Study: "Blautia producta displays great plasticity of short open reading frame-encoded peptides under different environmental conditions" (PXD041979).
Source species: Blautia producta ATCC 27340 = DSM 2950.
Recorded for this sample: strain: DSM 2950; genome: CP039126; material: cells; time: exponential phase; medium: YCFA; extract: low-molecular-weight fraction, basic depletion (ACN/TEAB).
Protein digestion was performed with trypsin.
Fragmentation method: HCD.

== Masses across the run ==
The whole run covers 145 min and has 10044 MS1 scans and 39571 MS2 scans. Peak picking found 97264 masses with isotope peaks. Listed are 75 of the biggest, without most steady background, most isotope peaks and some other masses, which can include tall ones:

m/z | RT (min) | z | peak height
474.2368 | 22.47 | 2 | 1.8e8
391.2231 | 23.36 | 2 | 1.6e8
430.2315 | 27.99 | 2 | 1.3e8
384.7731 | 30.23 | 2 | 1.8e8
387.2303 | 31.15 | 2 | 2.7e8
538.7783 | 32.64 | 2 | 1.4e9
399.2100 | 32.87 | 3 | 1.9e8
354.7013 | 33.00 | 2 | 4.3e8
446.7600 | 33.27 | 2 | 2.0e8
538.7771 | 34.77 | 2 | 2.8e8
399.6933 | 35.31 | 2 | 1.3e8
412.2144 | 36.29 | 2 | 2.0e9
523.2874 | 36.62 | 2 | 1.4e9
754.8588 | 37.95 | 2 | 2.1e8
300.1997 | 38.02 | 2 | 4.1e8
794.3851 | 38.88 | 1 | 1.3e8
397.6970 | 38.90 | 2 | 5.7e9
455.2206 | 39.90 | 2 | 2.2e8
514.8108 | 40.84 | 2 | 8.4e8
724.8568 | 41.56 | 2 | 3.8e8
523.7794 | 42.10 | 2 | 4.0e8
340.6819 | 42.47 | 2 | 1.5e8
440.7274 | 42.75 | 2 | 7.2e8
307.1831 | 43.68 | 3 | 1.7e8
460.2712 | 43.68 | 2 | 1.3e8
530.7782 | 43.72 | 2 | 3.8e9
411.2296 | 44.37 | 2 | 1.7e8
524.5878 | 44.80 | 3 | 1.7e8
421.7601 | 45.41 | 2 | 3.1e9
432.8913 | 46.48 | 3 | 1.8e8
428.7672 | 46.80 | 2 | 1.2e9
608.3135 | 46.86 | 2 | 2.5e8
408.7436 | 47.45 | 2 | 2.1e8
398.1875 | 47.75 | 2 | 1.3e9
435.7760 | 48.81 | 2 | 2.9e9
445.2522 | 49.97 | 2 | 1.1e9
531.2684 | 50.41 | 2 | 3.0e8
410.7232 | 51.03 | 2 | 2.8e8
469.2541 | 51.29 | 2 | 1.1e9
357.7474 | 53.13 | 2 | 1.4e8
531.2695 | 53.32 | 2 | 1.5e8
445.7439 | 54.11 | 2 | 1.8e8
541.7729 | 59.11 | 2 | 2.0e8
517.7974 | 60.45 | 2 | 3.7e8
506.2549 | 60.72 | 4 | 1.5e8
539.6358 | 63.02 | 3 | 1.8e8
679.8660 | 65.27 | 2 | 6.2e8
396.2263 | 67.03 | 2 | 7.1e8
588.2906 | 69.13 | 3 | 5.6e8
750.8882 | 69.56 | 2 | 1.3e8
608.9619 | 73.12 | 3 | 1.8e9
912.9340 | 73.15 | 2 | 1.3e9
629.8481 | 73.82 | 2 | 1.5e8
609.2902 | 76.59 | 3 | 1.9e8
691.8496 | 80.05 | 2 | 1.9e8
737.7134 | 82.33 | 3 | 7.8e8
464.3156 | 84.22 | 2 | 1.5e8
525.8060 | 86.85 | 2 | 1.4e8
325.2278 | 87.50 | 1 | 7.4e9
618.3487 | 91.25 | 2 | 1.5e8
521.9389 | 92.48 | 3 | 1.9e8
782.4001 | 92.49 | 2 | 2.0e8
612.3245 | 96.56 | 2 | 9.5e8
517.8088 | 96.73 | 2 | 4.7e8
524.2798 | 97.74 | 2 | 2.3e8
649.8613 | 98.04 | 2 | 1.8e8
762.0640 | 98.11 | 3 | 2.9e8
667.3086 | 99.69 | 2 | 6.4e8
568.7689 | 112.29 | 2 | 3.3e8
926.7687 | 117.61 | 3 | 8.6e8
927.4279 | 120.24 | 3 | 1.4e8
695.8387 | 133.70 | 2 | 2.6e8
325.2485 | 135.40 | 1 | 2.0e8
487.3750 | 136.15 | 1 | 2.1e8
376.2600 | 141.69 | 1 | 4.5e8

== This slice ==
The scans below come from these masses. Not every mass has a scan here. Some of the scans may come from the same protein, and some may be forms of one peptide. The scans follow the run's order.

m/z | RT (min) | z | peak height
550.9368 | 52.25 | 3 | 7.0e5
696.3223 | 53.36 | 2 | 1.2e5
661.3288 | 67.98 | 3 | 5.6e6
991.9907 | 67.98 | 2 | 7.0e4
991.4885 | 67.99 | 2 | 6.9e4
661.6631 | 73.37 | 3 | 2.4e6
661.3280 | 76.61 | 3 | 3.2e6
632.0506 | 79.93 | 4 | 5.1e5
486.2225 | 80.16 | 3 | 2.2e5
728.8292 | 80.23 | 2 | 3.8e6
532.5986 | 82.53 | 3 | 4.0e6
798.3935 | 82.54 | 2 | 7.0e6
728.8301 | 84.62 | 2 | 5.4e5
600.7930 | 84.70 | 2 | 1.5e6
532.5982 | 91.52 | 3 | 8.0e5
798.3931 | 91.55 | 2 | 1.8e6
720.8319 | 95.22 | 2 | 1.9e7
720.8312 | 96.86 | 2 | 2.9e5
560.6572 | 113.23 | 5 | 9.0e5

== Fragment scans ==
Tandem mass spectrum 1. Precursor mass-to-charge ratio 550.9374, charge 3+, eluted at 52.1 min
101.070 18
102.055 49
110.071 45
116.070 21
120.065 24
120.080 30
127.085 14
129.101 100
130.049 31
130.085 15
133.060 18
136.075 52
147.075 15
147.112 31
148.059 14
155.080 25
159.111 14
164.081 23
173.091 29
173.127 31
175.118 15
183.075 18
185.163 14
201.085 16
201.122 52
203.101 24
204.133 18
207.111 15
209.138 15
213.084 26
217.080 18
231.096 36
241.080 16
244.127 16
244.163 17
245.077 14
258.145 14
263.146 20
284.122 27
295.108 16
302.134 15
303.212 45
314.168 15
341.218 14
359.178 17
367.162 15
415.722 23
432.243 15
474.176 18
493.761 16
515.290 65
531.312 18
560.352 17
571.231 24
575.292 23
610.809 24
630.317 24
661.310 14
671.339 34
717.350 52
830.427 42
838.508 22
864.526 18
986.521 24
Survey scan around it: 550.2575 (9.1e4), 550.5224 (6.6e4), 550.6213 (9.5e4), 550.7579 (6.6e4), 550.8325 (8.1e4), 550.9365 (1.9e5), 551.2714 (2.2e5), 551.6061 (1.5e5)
Marked peaks: a1 102.055; imm. Y 136.075; a2 173.091; y1 175.118; b2-H2O 183.075; b2 201.085; y4 2+ 258.145; b3-H2O 284.122; b3 302.134; y2 303.212; y6 2+ 359.178; y7 2+ 415.722; y9 2+ 493.761; y4 515.290; y10 2+ 575.292; y11 2+ 610.809; y5 630.317; y6 717.350; y7 830.427; y9 986.521
Hits:
1. EATEAYGVLSDPDKR	0.99
From: Chaperone protein DnaJ (dnaJ, A0ABX6JCB5)

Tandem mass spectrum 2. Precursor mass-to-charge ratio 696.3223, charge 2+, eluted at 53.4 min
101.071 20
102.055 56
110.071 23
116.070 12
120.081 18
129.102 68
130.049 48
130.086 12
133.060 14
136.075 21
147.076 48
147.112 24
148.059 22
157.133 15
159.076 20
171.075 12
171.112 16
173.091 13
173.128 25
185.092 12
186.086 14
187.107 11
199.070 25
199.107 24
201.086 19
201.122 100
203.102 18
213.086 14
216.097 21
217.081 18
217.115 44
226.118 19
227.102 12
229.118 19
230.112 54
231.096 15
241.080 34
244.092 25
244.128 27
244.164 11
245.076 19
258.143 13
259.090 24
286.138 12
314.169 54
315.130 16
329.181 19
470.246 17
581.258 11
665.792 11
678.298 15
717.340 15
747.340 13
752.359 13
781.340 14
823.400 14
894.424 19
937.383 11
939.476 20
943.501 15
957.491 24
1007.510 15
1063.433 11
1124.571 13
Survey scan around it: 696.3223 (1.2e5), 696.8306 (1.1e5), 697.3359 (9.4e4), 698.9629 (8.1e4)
Marked peaks: nothing assigned
Hits: unknown

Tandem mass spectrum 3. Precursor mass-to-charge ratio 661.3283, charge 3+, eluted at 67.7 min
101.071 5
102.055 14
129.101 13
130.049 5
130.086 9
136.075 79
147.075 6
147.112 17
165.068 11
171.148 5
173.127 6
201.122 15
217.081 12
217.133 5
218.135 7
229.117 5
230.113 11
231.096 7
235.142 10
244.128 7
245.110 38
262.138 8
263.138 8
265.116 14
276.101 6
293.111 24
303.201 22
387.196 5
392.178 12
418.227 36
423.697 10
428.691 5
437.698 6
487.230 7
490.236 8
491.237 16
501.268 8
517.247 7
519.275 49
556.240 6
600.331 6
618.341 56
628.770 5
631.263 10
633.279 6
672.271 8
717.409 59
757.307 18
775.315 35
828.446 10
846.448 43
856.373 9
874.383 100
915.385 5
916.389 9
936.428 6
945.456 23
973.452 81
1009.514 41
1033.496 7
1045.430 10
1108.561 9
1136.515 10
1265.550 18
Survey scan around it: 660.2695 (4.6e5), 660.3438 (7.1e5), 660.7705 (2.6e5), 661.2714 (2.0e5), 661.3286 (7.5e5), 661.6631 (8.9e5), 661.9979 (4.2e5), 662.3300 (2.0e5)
Marked peaks: imm. E 102.055; y1-H2O 129.101; y1-NH3 130.086; imm. Y 136.075; y1 147.112; int(VT-CO) 173.127; int(VT) 201.122; int(TN(+0.98)) 217.081; int(EV) 229.117; b2 231.096; int(VY-CO) 235.142; int(GSV) 244.128; int(VY) 263.138; int(YE-CO) 265.116; int(YE) 293.111; y3 303.201; b3 387.196; int(VYE) 392.178; y4 418.227; b8-H2O 2+ 428.691; b8 2+ 437.698; b9 2+ 487.230; y5-H2O 501.268; y5 519.275; y6-H2O 600.331; y6 618.341; b5 631.263; b11 2+ 633.279; y7 717.409; b7-H2O 757.307; b7 775.315; y8-H2O 828.446; y8 846.448; b8-H2O 856.373; b8 874.383; a9 945.456; b9 973.452; y9 1009.514; b10 1136.515; b11 1265.550
Hits:
1. TEREDGSVVYEVVTN(+0.98)GVK	0.99
From: Acyl-ACP--UDP-N-acetylglucosamine O-acyltransferase (GXM18_05680, A0ABX6J4M8)

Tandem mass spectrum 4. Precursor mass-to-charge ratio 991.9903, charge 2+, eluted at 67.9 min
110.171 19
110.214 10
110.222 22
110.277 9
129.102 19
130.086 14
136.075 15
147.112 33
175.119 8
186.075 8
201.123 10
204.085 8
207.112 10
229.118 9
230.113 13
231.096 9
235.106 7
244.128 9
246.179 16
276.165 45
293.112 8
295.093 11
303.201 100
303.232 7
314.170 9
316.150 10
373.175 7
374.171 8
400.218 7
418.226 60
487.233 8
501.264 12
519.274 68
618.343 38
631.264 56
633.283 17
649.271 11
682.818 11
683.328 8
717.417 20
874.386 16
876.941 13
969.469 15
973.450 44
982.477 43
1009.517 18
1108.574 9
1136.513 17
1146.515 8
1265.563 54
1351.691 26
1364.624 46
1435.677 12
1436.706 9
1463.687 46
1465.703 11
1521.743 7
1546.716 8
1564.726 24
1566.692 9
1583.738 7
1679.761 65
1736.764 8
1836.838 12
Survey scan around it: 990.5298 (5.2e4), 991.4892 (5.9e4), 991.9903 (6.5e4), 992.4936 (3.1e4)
Marked peaks: y1-H2O 129.102; y1-NH3 130.086; imm. Y 136.075; y1 147.112; int(VT) 201.123; int(EV) 229.118; b2 231.096; int(GSV) 244.128; y2 246.179; int(YE) 293.112; y3 303.201; int(VTN(+0.98)) 316.150; y4-H2O 400.218; y4 418.226; b9 2+ 487.233; y5-H2O 501.264; y5 519.274; y6 618.343; b5 631.264; b11 2+ 633.283; b12 2+ 682.818; y7 717.417; b8 874.386; b9 973.450; parent-H2O 2+ 982.477; y9 1009.517; y10 1108.574; b10 1136.513; b11 1265.563; y13 1351.691; b12 1364.624; b13 1463.687; b14-H2O 1546.716; b14 1564.726; b15 1679.761; b16 1736.764
Hits:
1. TEREDGSVVYEVVTN(+0.98)GVK selected as M+1	0.90
From: Acyl-ACP--UDP-N-acetylglucosamine O-acyltransferase (GXM18_05680, A0ABX6J4M8)

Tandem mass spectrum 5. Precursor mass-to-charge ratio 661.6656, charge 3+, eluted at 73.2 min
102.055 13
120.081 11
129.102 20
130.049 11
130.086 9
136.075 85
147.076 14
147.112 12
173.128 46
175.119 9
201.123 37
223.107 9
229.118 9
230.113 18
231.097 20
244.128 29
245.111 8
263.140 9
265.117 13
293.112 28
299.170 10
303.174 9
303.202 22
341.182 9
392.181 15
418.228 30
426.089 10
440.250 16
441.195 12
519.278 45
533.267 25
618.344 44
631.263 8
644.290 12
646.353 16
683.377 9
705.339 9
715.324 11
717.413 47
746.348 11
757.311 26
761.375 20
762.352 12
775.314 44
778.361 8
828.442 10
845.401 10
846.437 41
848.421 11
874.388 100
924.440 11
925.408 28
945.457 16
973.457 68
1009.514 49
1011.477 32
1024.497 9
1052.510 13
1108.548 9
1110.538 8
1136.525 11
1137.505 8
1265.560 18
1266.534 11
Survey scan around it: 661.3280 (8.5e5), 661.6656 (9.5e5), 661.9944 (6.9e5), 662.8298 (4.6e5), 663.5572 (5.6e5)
Marked peaks: imm. E 102.055; y1-H2O 129.102; y1-NH3 130.086; imm. Y 136.075; y1 147.112; int(VT-CO) 173.128; int(VT) 201.123; int(EV) 229.118; b2 231.097; int(GSV) 244.128; int(VY) 263.140; int(YE-CO) 265.117; int(YE) 293.112; y3 303.202; int(VYE) 392.181; y4 418.228; y5 519.278; y6 618.344; b5 631.263; y7 717.413; b7-H2O 757.311; b7 775.314; y8-H2O 828.442; b8 874.388; a9 945.457; b9 973.457; y9 1009.514; b10 1136.525; b11 1265.560
Hits:
1. TEREDGSVVYEVVTN(+0.98)GVK selected as M+1	0.90
From: Acyl-ACP--UDP-N-acetylglucosamine O-acyltransferase (GXM18_05680, A0ABX6J4M8)

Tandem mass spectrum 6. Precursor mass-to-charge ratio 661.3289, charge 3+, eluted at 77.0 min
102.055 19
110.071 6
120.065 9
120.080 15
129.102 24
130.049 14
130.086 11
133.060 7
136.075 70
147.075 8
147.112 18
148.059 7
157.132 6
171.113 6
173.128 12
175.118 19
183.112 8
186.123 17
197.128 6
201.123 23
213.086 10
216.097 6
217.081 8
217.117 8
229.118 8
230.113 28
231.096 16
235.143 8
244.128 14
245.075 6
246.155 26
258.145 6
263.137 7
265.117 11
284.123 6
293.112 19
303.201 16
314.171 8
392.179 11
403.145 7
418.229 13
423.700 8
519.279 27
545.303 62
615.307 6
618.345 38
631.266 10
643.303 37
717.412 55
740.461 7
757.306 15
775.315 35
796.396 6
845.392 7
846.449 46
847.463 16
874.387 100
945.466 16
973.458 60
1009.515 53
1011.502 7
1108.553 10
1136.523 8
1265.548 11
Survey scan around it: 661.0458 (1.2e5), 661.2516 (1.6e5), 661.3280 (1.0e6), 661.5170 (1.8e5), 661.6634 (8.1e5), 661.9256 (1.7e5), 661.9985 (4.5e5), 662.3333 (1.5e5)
The same precursor as scan 3, but 9 min later. Recurring here: scan 3's y1, y3, y4, y5, y6, y7, y8 and y9.
Marked peaks: imm. E 102.055; y1-H2O 129.102; y1-NH3 130.086; imm. Y 136.075; y1 147.112; int(VT-CO) 173.128; int(VT-H2O) 183.112; int(VT) 201.123; b2-H2O 213.086; int(TN(+0.98)) 217.081; int(EV) 229.118; b2 231.096; int(VY-CO) 235.143; int(GSV) 244.128; int(ED) 245.075; int(VY) 263.137; int(YE-CO) 265.117; int(YE) 293.112; y3 303.201; int(VYE) 392.179; y4 418.229; y5 519.279; y6 618.345; b5 631.266; y7 717.412; b7-H2O 757.306; b7 775.315; y8 846.449; b8 874.387; a9 945.466; b9 973.458; y9 1009.515; b10 1136.523; b11 1265.548
Hits:
1. TEREDGSVVYEVVTN(+0.98)GVK	0.99
From: Acyl-ACP--UDP-N-acetylglucosamine O-acyltransferase (GXM18_05680, A0ABX6J4M8)

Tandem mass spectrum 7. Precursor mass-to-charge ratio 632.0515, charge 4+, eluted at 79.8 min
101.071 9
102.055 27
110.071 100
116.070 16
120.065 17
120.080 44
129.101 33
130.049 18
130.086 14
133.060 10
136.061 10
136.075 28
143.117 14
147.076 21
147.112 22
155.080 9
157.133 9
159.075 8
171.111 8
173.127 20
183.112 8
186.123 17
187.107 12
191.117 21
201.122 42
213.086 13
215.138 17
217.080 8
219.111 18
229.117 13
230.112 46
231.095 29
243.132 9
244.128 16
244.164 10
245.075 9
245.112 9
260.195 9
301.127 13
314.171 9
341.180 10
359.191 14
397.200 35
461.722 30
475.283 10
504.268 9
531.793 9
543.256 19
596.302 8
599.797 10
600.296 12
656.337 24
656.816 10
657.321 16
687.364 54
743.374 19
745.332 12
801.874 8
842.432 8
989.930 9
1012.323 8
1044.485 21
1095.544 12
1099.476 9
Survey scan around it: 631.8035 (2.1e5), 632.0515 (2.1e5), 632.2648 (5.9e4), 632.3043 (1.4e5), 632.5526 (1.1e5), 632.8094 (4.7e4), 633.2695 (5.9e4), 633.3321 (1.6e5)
Marked peaks: imm. Q 101.071; imm. E 102.055; imm. H 110.071; y1-H2O 129.101; y1-NH3 130.086; imm. Y 136.075; y1 147.112; y2 260.195; b2 301.127; b6 2+ 397.200; b7 2+ 461.722; y4 475.283; b4 543.256; b9 2+ 599.797; b9 2+ 13C 600.296; b5 656.337; b10 2+ 656.816; b10 2+ 13C 657.321; y6 687.364; y13 2+ 745.332; y14 2+ 801.874; y10 1099.476
Hits:
1. HYELIHEIYNLCDGHPDSQIK selected as M+1	0.90
From: Acyl-ACP--UDP-N-acetylglucosamine O-acyltransferase (GXM18_05680, A0ABX6J4M8)

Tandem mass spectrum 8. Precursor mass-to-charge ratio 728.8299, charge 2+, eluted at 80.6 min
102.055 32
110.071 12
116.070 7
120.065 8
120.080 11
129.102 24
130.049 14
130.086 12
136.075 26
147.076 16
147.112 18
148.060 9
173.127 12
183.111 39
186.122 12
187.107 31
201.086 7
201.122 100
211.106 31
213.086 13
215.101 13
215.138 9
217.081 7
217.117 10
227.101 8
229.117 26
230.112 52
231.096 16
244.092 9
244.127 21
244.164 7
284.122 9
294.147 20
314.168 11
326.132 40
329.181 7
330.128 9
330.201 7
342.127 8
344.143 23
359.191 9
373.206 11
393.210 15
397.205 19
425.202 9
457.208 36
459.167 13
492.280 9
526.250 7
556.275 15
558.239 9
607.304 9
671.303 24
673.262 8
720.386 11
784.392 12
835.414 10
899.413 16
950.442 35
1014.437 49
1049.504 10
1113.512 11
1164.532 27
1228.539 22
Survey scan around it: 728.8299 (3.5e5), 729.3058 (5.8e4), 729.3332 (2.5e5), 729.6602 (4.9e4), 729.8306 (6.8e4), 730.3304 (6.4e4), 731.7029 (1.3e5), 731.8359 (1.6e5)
Marked peaks: a1 102.055; y1-H2O 129.102; y1-NH3 130.086; imm. Y 136.075; y1 147.112; int(VD-CO) 187.107; a2 201.122; b2-H2O 211.106; int(VD) 215.101; b2 229.117; y2 294.147; int(VDV) 314.168; b3-H2O 326.132; int(DVD) 330.128; b3 344.143; y3-CH4SO 393.210; b4-H2O 425.202; y3 457.208; int(DDLD) 459.167; y4-CH4SO 492.280; y4 556.275; b5 558.239; y5-CH4SO 607.304; y5 671.303; b6 673.262; y6-CH4SO 720.386; y6 784.392; y7-CH4SO 835.414; y7 899.413; y8-CH4SO 950.442; y8 1014.437; y9-CH4SO 1049.504; y9 1113.512; y10-CH4SO 1164.532; y10 1228.539
Hits:
1. EVDVDDLDVYM(+15.99)K	0.99
From: Acyl-ACP--UDP-N-acetylglucosamine O-acyltransferase (GXM18_05680, A0ABX6J4M8)

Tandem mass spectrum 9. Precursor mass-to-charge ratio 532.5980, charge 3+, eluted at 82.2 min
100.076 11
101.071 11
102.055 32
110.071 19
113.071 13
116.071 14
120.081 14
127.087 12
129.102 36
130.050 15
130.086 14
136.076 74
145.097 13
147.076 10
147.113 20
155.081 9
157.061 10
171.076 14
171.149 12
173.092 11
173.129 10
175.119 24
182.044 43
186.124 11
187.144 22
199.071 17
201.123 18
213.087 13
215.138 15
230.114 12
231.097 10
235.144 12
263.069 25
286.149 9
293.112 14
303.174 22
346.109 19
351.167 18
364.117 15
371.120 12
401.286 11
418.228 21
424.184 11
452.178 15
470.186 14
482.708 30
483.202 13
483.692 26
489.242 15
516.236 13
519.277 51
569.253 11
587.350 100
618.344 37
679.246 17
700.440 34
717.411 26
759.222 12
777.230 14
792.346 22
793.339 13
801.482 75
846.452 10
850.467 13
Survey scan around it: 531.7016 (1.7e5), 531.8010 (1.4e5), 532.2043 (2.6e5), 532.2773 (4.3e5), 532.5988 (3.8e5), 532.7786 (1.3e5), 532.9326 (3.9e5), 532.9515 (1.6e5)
Compared with scan 3, this peptide measures about 386.19 Da lighter. Recurring here: that scan's y1, y4, y5, y6, y7 and y8.
Marked peaks: a1 102.055; y1-H2O 129.102; y1-NH3 130.086; imm. Y 136.076; y1 147.113; b4-H2O 371.120; y4 418.228; b5-H2O 470.186; y5 519.277; b6-H2O 569.253; y6 618.344; y7 717.411; y8 846.452
Hits:
1. EDGSVVYEVVTN(+0.98)GVK	0.85
2. other	0.15
From: Acyl-ACP--UDP-N-acetylglucosamine O-acyltransferase (GXM18_05680, A0ABX6J4M8)

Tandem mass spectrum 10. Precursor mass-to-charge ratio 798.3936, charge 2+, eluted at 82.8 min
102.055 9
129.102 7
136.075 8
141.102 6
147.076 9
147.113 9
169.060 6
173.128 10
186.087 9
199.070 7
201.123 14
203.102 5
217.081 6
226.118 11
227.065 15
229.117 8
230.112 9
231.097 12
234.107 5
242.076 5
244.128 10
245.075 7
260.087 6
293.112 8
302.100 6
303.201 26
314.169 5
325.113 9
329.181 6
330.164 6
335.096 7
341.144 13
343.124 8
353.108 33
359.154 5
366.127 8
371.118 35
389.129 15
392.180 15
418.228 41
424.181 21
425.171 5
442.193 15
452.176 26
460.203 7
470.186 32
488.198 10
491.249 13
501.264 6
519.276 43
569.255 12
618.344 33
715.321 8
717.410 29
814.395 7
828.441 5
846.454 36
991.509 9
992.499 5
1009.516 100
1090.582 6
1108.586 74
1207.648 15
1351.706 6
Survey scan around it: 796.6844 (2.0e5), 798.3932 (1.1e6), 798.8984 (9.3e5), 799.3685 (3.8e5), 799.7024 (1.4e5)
The same neutral mass as scan 9, at another charge. Shared peaks include scan 9's y1, y4, y5, y6, y7 and y8.
Marked peaks: a1 102.055; y1-H2O 129.102; imm. Y 136.075; y1 147.113; int(VT-CO) 173.128; int(VT) 201.123; a2 217.081; int(GSV-H2O) 226.118; b2-H2O 227.065; int(EV) 229.117; int(DGS-H2O) 242.076; int(GSV) 244.128; b2 245.075; int(DGS) 260.087; int(YE) 293.112; b3 302.100; y3 303.201; int(DGSV) 359.154; b4-H2O 371.118; b4 389.129; int(VYE) 392.180; y4 418.228; a5 460.203; b5-H2O 470.186; b5 488.198; int(VVYE) 491.249; y5-H2O 501.264; y5 519.276; b6-H2O 569.255; y6 618.344; y7 717.410; y8-H2O 828.441; y8 846.454; y9-H2O 991.509; y9-NH3 992.499; y9 1009.516; y10-H2O 1090.582; y10 1108.586; y11 1207.648; y13 1351.706
Hits:
1. EDGSVVYEVVTN(+0.98)GVK	0.99
From: Acyl-ACP--UDP-N-acetylglucosamine O-acyltransferase (GXM18_05680, A0ABX6J4M8)

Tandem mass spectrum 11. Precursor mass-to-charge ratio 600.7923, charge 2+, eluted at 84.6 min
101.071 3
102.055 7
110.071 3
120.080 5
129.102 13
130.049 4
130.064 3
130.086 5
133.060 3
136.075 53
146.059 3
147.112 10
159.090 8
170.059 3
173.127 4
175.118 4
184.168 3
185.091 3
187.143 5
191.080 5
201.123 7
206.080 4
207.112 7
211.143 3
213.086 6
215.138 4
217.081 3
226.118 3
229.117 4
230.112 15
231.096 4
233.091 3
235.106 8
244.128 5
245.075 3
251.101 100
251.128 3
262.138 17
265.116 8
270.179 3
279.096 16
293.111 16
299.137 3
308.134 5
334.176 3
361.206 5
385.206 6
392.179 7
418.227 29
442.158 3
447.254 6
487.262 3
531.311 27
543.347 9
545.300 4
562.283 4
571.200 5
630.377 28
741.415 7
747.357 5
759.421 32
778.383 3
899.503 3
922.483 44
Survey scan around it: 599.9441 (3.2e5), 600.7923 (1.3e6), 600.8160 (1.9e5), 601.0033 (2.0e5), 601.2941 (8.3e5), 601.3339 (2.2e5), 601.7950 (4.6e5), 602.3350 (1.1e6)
Marked peaks: imm. E 102.055; y1-H2O 129.102; y1-NH3 130.086; imm. Y 136.075; y1 147.112; int(EV-CO) 201.123; int(EV) 229.117; y2-H2O 244.128; a2 251.101; y2 262.138; int(YE-CO) 265.116; int(VLG) 270.179; b2 279.096; int(YE) 293.111; y3 361.206; int(LGVD) 385.206; int(YEV) 392.179; y4 418.227; b3 442.158; y5 531.311; b4 571.200; y6 630.377; y7-H2O 741.415; y7 759.421; y8 922.483
Hits:
1. DYYEVLGVDK	0.99
From: Chaperone protein DnaJ (dnaJ, A0ABX6JCB5)

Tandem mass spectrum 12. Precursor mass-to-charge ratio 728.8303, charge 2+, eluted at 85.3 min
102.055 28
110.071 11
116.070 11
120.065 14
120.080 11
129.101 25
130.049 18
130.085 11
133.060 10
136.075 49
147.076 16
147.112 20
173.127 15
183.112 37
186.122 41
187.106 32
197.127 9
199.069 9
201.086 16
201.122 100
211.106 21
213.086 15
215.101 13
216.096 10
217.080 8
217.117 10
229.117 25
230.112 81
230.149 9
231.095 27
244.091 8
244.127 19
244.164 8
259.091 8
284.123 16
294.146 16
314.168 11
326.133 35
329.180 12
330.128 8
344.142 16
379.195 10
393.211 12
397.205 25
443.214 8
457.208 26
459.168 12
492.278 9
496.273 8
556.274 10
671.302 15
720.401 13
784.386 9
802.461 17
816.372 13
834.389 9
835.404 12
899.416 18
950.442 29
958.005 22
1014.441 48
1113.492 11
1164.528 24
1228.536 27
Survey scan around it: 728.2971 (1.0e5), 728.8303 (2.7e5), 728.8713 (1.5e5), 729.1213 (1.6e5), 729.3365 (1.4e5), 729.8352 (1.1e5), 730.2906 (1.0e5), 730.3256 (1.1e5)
Same precursor as scan 8, but 5 min later. Recurring here: that scan's y3, y4, y5, y6, y7, y8, y9 and y10.
Marked peaks: a1 102.055; y1-H2O 129.101; y1-NH3 130.085; imm. Y 136.075; y1 147.112; a2 201.122; b2-H2O 211.106; b2 229.117; y2-CH4SO 230.149; y2 294.146; int(VDV) 314.168; b3-H2O 326.133; int(DVD) 330.128; b3 344.142; y3-CH4SO 393.211; b4 443.214; y3 457.208; int(DDLD) 459.168; y4-CH4SO 492.278; y4 556.274; y5 671.302; y6 784.386; y7 899.416; y8-CH4SO 950.442; y8 1014.441; y9 1113.492; y10-CH4SO 1164.528; y10 1228.536
Hits:
1. EVDVDDLDVYM(+15.99)K	0.99
From: Acyl-ACP--UDP-N-acetylglucosamine O-acyltransferase (GXM18_05680, A0ABX6J4M8)

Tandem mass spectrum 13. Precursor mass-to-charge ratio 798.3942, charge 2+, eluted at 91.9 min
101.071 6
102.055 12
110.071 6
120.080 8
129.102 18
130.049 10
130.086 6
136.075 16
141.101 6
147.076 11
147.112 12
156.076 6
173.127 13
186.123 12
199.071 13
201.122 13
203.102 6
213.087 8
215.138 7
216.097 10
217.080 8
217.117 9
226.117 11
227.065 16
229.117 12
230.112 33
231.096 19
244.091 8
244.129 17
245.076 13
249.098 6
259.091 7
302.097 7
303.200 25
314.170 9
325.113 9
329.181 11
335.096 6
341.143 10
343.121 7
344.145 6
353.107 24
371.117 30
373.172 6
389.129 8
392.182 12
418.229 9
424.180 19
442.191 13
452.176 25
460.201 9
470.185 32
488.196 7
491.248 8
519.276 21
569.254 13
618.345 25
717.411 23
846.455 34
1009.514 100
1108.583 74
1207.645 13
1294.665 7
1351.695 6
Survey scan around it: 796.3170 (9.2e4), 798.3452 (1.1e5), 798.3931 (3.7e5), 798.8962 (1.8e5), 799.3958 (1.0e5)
The same precursor as scan 10, but 9 min later. Shared peaks include scan 10's y5, y6, y7, y8, y9, y10, y11 and y13.
Marked peaks: a1 102.055; y1-H2O 129.102; y1-NH3 130.086; imm. Y 136.075; y1 147.112; int(VT-CO) 173.127; int(VT) 201.122; a2 217.080; int(GSV-H2O) 226.117; b2-H2O 227.065; int(EV) 229.117; int(GSV) 244.129; b2 245.076; b3 302.097; y3 303.200; b4-H2O 371.117; int(VTN(+0.98)G) 373.172; b4 389.129; int(VYE) 392.182; y4 418.229; a5 460.201; b5-H2O 470.185; b5 488.196; int(VVYE) 491.248; y5 519.276; b6-H2O 569.254; y6 618.345; y7 717.411; y8 846.455; y9 1009.514; y10 1108.583; y11 1207.645; y13 1351.695
Hits:
1. EDGSVVYEVVTN(+0.98)GVK	0.99
From: Acyl-ACP--UDP-N-acetylglucosamine O-acyltransferase (GXM18_05680, A0ABX6J4M8)

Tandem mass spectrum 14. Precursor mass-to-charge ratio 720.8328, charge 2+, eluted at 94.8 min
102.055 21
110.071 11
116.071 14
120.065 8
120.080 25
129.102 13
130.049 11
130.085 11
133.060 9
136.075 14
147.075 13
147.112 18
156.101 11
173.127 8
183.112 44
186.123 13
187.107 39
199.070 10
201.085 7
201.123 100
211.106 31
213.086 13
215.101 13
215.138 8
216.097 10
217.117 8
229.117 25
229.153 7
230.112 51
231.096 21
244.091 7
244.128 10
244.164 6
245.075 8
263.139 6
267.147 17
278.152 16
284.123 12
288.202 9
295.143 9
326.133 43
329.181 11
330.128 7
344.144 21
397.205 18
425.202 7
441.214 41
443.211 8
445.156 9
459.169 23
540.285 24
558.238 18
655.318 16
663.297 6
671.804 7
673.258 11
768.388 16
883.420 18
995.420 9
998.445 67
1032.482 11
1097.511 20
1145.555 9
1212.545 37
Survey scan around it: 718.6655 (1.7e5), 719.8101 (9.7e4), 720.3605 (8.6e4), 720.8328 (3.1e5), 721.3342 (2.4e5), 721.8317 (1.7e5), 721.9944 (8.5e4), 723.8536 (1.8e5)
Against scan 8, this peptide measures about 15.99 Da lighter. Shared peaks include that scan's b2, b3, b5, b6 and y1. Shifted by that mass: that scan's y2 to 278.152, y3 to 441.214, y4 to 540.285, y6 to 768.388, y7 to 883.420.
Marked peaks: a1 102.055; y1-H2O 129.102; y1-NH3 130.085; imm. Y 136.075; y1 147.112; int(VD-CO) 187.107; a2 201.123; b2-H2O 211.106; int(VD) 215.101; b2 229.117; int(VY) 263.139; y2 278.152; b3-H2O 326.133; int(DVD) 330.128; b3 344.144; b4-H2O 425.202; y3 441.214; b4 443.211; int(DVDD) 445.156; int(DDLD) 459.169; y4 540.285; b5 558.238; b6 673.258; y6 768.388; y7 883.420; y8 998.445; y9 1097.511; y10 1212.545
Hits:
1. EVDVDDLDVYMK	0.99
From: Acyl-ACP--UDP-N-acetylglucosamine O-acyltransferase (GXM18_05680, A0ABX6J4M8)

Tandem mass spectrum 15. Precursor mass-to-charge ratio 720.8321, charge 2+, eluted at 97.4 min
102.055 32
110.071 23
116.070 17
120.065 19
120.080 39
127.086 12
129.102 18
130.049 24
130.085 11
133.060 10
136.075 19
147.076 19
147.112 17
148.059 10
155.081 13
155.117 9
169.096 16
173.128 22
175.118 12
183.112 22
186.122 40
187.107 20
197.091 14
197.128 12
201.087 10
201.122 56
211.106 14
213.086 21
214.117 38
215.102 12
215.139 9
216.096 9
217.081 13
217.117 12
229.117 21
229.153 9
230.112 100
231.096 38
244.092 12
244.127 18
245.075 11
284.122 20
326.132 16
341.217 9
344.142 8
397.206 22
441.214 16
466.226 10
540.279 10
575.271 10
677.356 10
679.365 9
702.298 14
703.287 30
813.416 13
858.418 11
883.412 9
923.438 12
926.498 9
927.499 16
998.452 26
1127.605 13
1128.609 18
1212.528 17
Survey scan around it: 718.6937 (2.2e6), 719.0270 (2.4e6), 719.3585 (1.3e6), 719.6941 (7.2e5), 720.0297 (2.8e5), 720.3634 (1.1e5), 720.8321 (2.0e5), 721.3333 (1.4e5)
Same precursor as scan 14, but 3 min later. Shared peaks include scan 14's b2, b3, y1, y3, y4, y7, y8 and y10.
Marked peaks: a1 102.055; y1-H2O 129.102; y1-NH3 130.085; imm. Y 136.075; y1 147.112; a2 201.122; b2-H2O 211.106; b2 229.117; b3-H2O 326.132; b3 344.142; y3 441.214; y4 540.279; y7 883.412; y8 998.452; y10 1212.528
Hits:
1. EVDVDDLDVYMK	0.99
From: Acyl-ACP--UDP-N-acetylglucosamine O-acyltransferase (GXM18_05680, A0ABX6J4M8)

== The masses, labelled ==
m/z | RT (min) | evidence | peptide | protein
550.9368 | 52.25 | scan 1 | EATEAYGVLSDPDKR | dnaJ
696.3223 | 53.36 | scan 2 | not assigned | -
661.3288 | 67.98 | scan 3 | TEREDGSVVYEVVTN(+0.98)GVK | Acyl-ACP--UDP-N-acetylglucosamine O-acyltransferase (A0ABX6J4M8)
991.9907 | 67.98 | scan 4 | TEREDGSVVYEVVTN(+0.98)GVK selected as M+1 | Acyl-ACP--UDP-N-acetylglucosamine O-acyltransferase (A0ABX6J4M8)
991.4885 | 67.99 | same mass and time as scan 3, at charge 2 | TEREDGSVVYEVVTN(+0.98)GVK | Acyl-ACP--UDP-N-acetylglucosamine O-acyltransferase (A0ABX6J4M8)
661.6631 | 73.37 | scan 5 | TEREDGSVVYEVVTN(+0.98)GVK selected as M+1 | Acyl-ACP--UDP-N-acetylglucosamine O-acyltransferase (A0ABX6J4M8)
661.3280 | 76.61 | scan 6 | TEREDGSVVYEVVTN(+0.98)GVK | Acyl-ACP--UDP-N-acetylglucosamine O-acyltransferase (A0ABX6J4M8)
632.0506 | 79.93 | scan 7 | HYELIHEIYNLCDGHPDSQIK selected as M+1 | Acyl-ACP--UDP-N-acetylglucosamine O-acyltransferase (A0ABX6J4M8)
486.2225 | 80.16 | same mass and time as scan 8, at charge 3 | EVDVDDLDVYM(+15.99)K | Acyl-ACP--UDP-N-acetylglucosamine O-acyltransferase (A0ABX6J4M8)
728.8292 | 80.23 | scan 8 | EVDVDDLDVYM(+15.99)K | Acyl-ACP--UDP-N-acetylglucosamine O-acyltransferase (A0ABX6J4M8)
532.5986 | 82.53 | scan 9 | EDGSVVYEVVTN(+0.98)GVK | Acyl-ACP--UDP-N-acetylglucosamine O-acyltransferase (A0ABX6J4M8)
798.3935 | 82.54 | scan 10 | EDGSVVYEVVTN(+0.98)GVK | Acyl-ACP--UDP-N-acetylglucosamine O-acyltransferase (A0ABX6J4M8)
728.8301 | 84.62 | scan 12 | EVDVDDLDVYM(+15.99)K | Acyl-ACP--UDP-N-acetylglucosamine O-acyltransferase (A0ABX6J4M8)
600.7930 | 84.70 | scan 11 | DYYEVLGVDK | dnaJ
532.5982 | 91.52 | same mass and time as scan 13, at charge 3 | EDGSVVYEVVTN(+0.98)GVK | Acyl-ACP--UDP-N-acetylglucosamine O-acyltransferase (A0ABX6J4M8)
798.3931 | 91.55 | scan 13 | EDGSVVYEVVTN(+0.98)GVK | Acyl-ACP--UDP-N-acetylglucosamine O-acyltransferase (A0ABX6J4M8)
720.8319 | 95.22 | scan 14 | EVDVDDLDVYMK | Acyl-ACP--UDP-N-acetylglucosamine O-acyltransferase (A0ABX6J4M8)
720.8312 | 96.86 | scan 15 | EVDVDDLDVYMK | Acyl-ACP--UDP-N-acetylglucosamine O-acyltransferase (A0ABX6J4M8)
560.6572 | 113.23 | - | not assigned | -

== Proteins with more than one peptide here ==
- Scans 1 and 11: 2 peptides of Chaperone protein DnaJ (dnaJ, A0ABX6JCB5). These scans cover residues 6-15 and 50-64 of its 389 residues.
- Scans 3, 4, 5, 6, 7, 8, 9, 10, 12, 13, 14 and 15: 4 peptides of Acyl-ACP--UDP-N-acetylglucosamine O-acyltransferase (GXM18_05680, A0ABX6J4M8). These scans cover residues 3-35 and 47-64 of its 72 residues.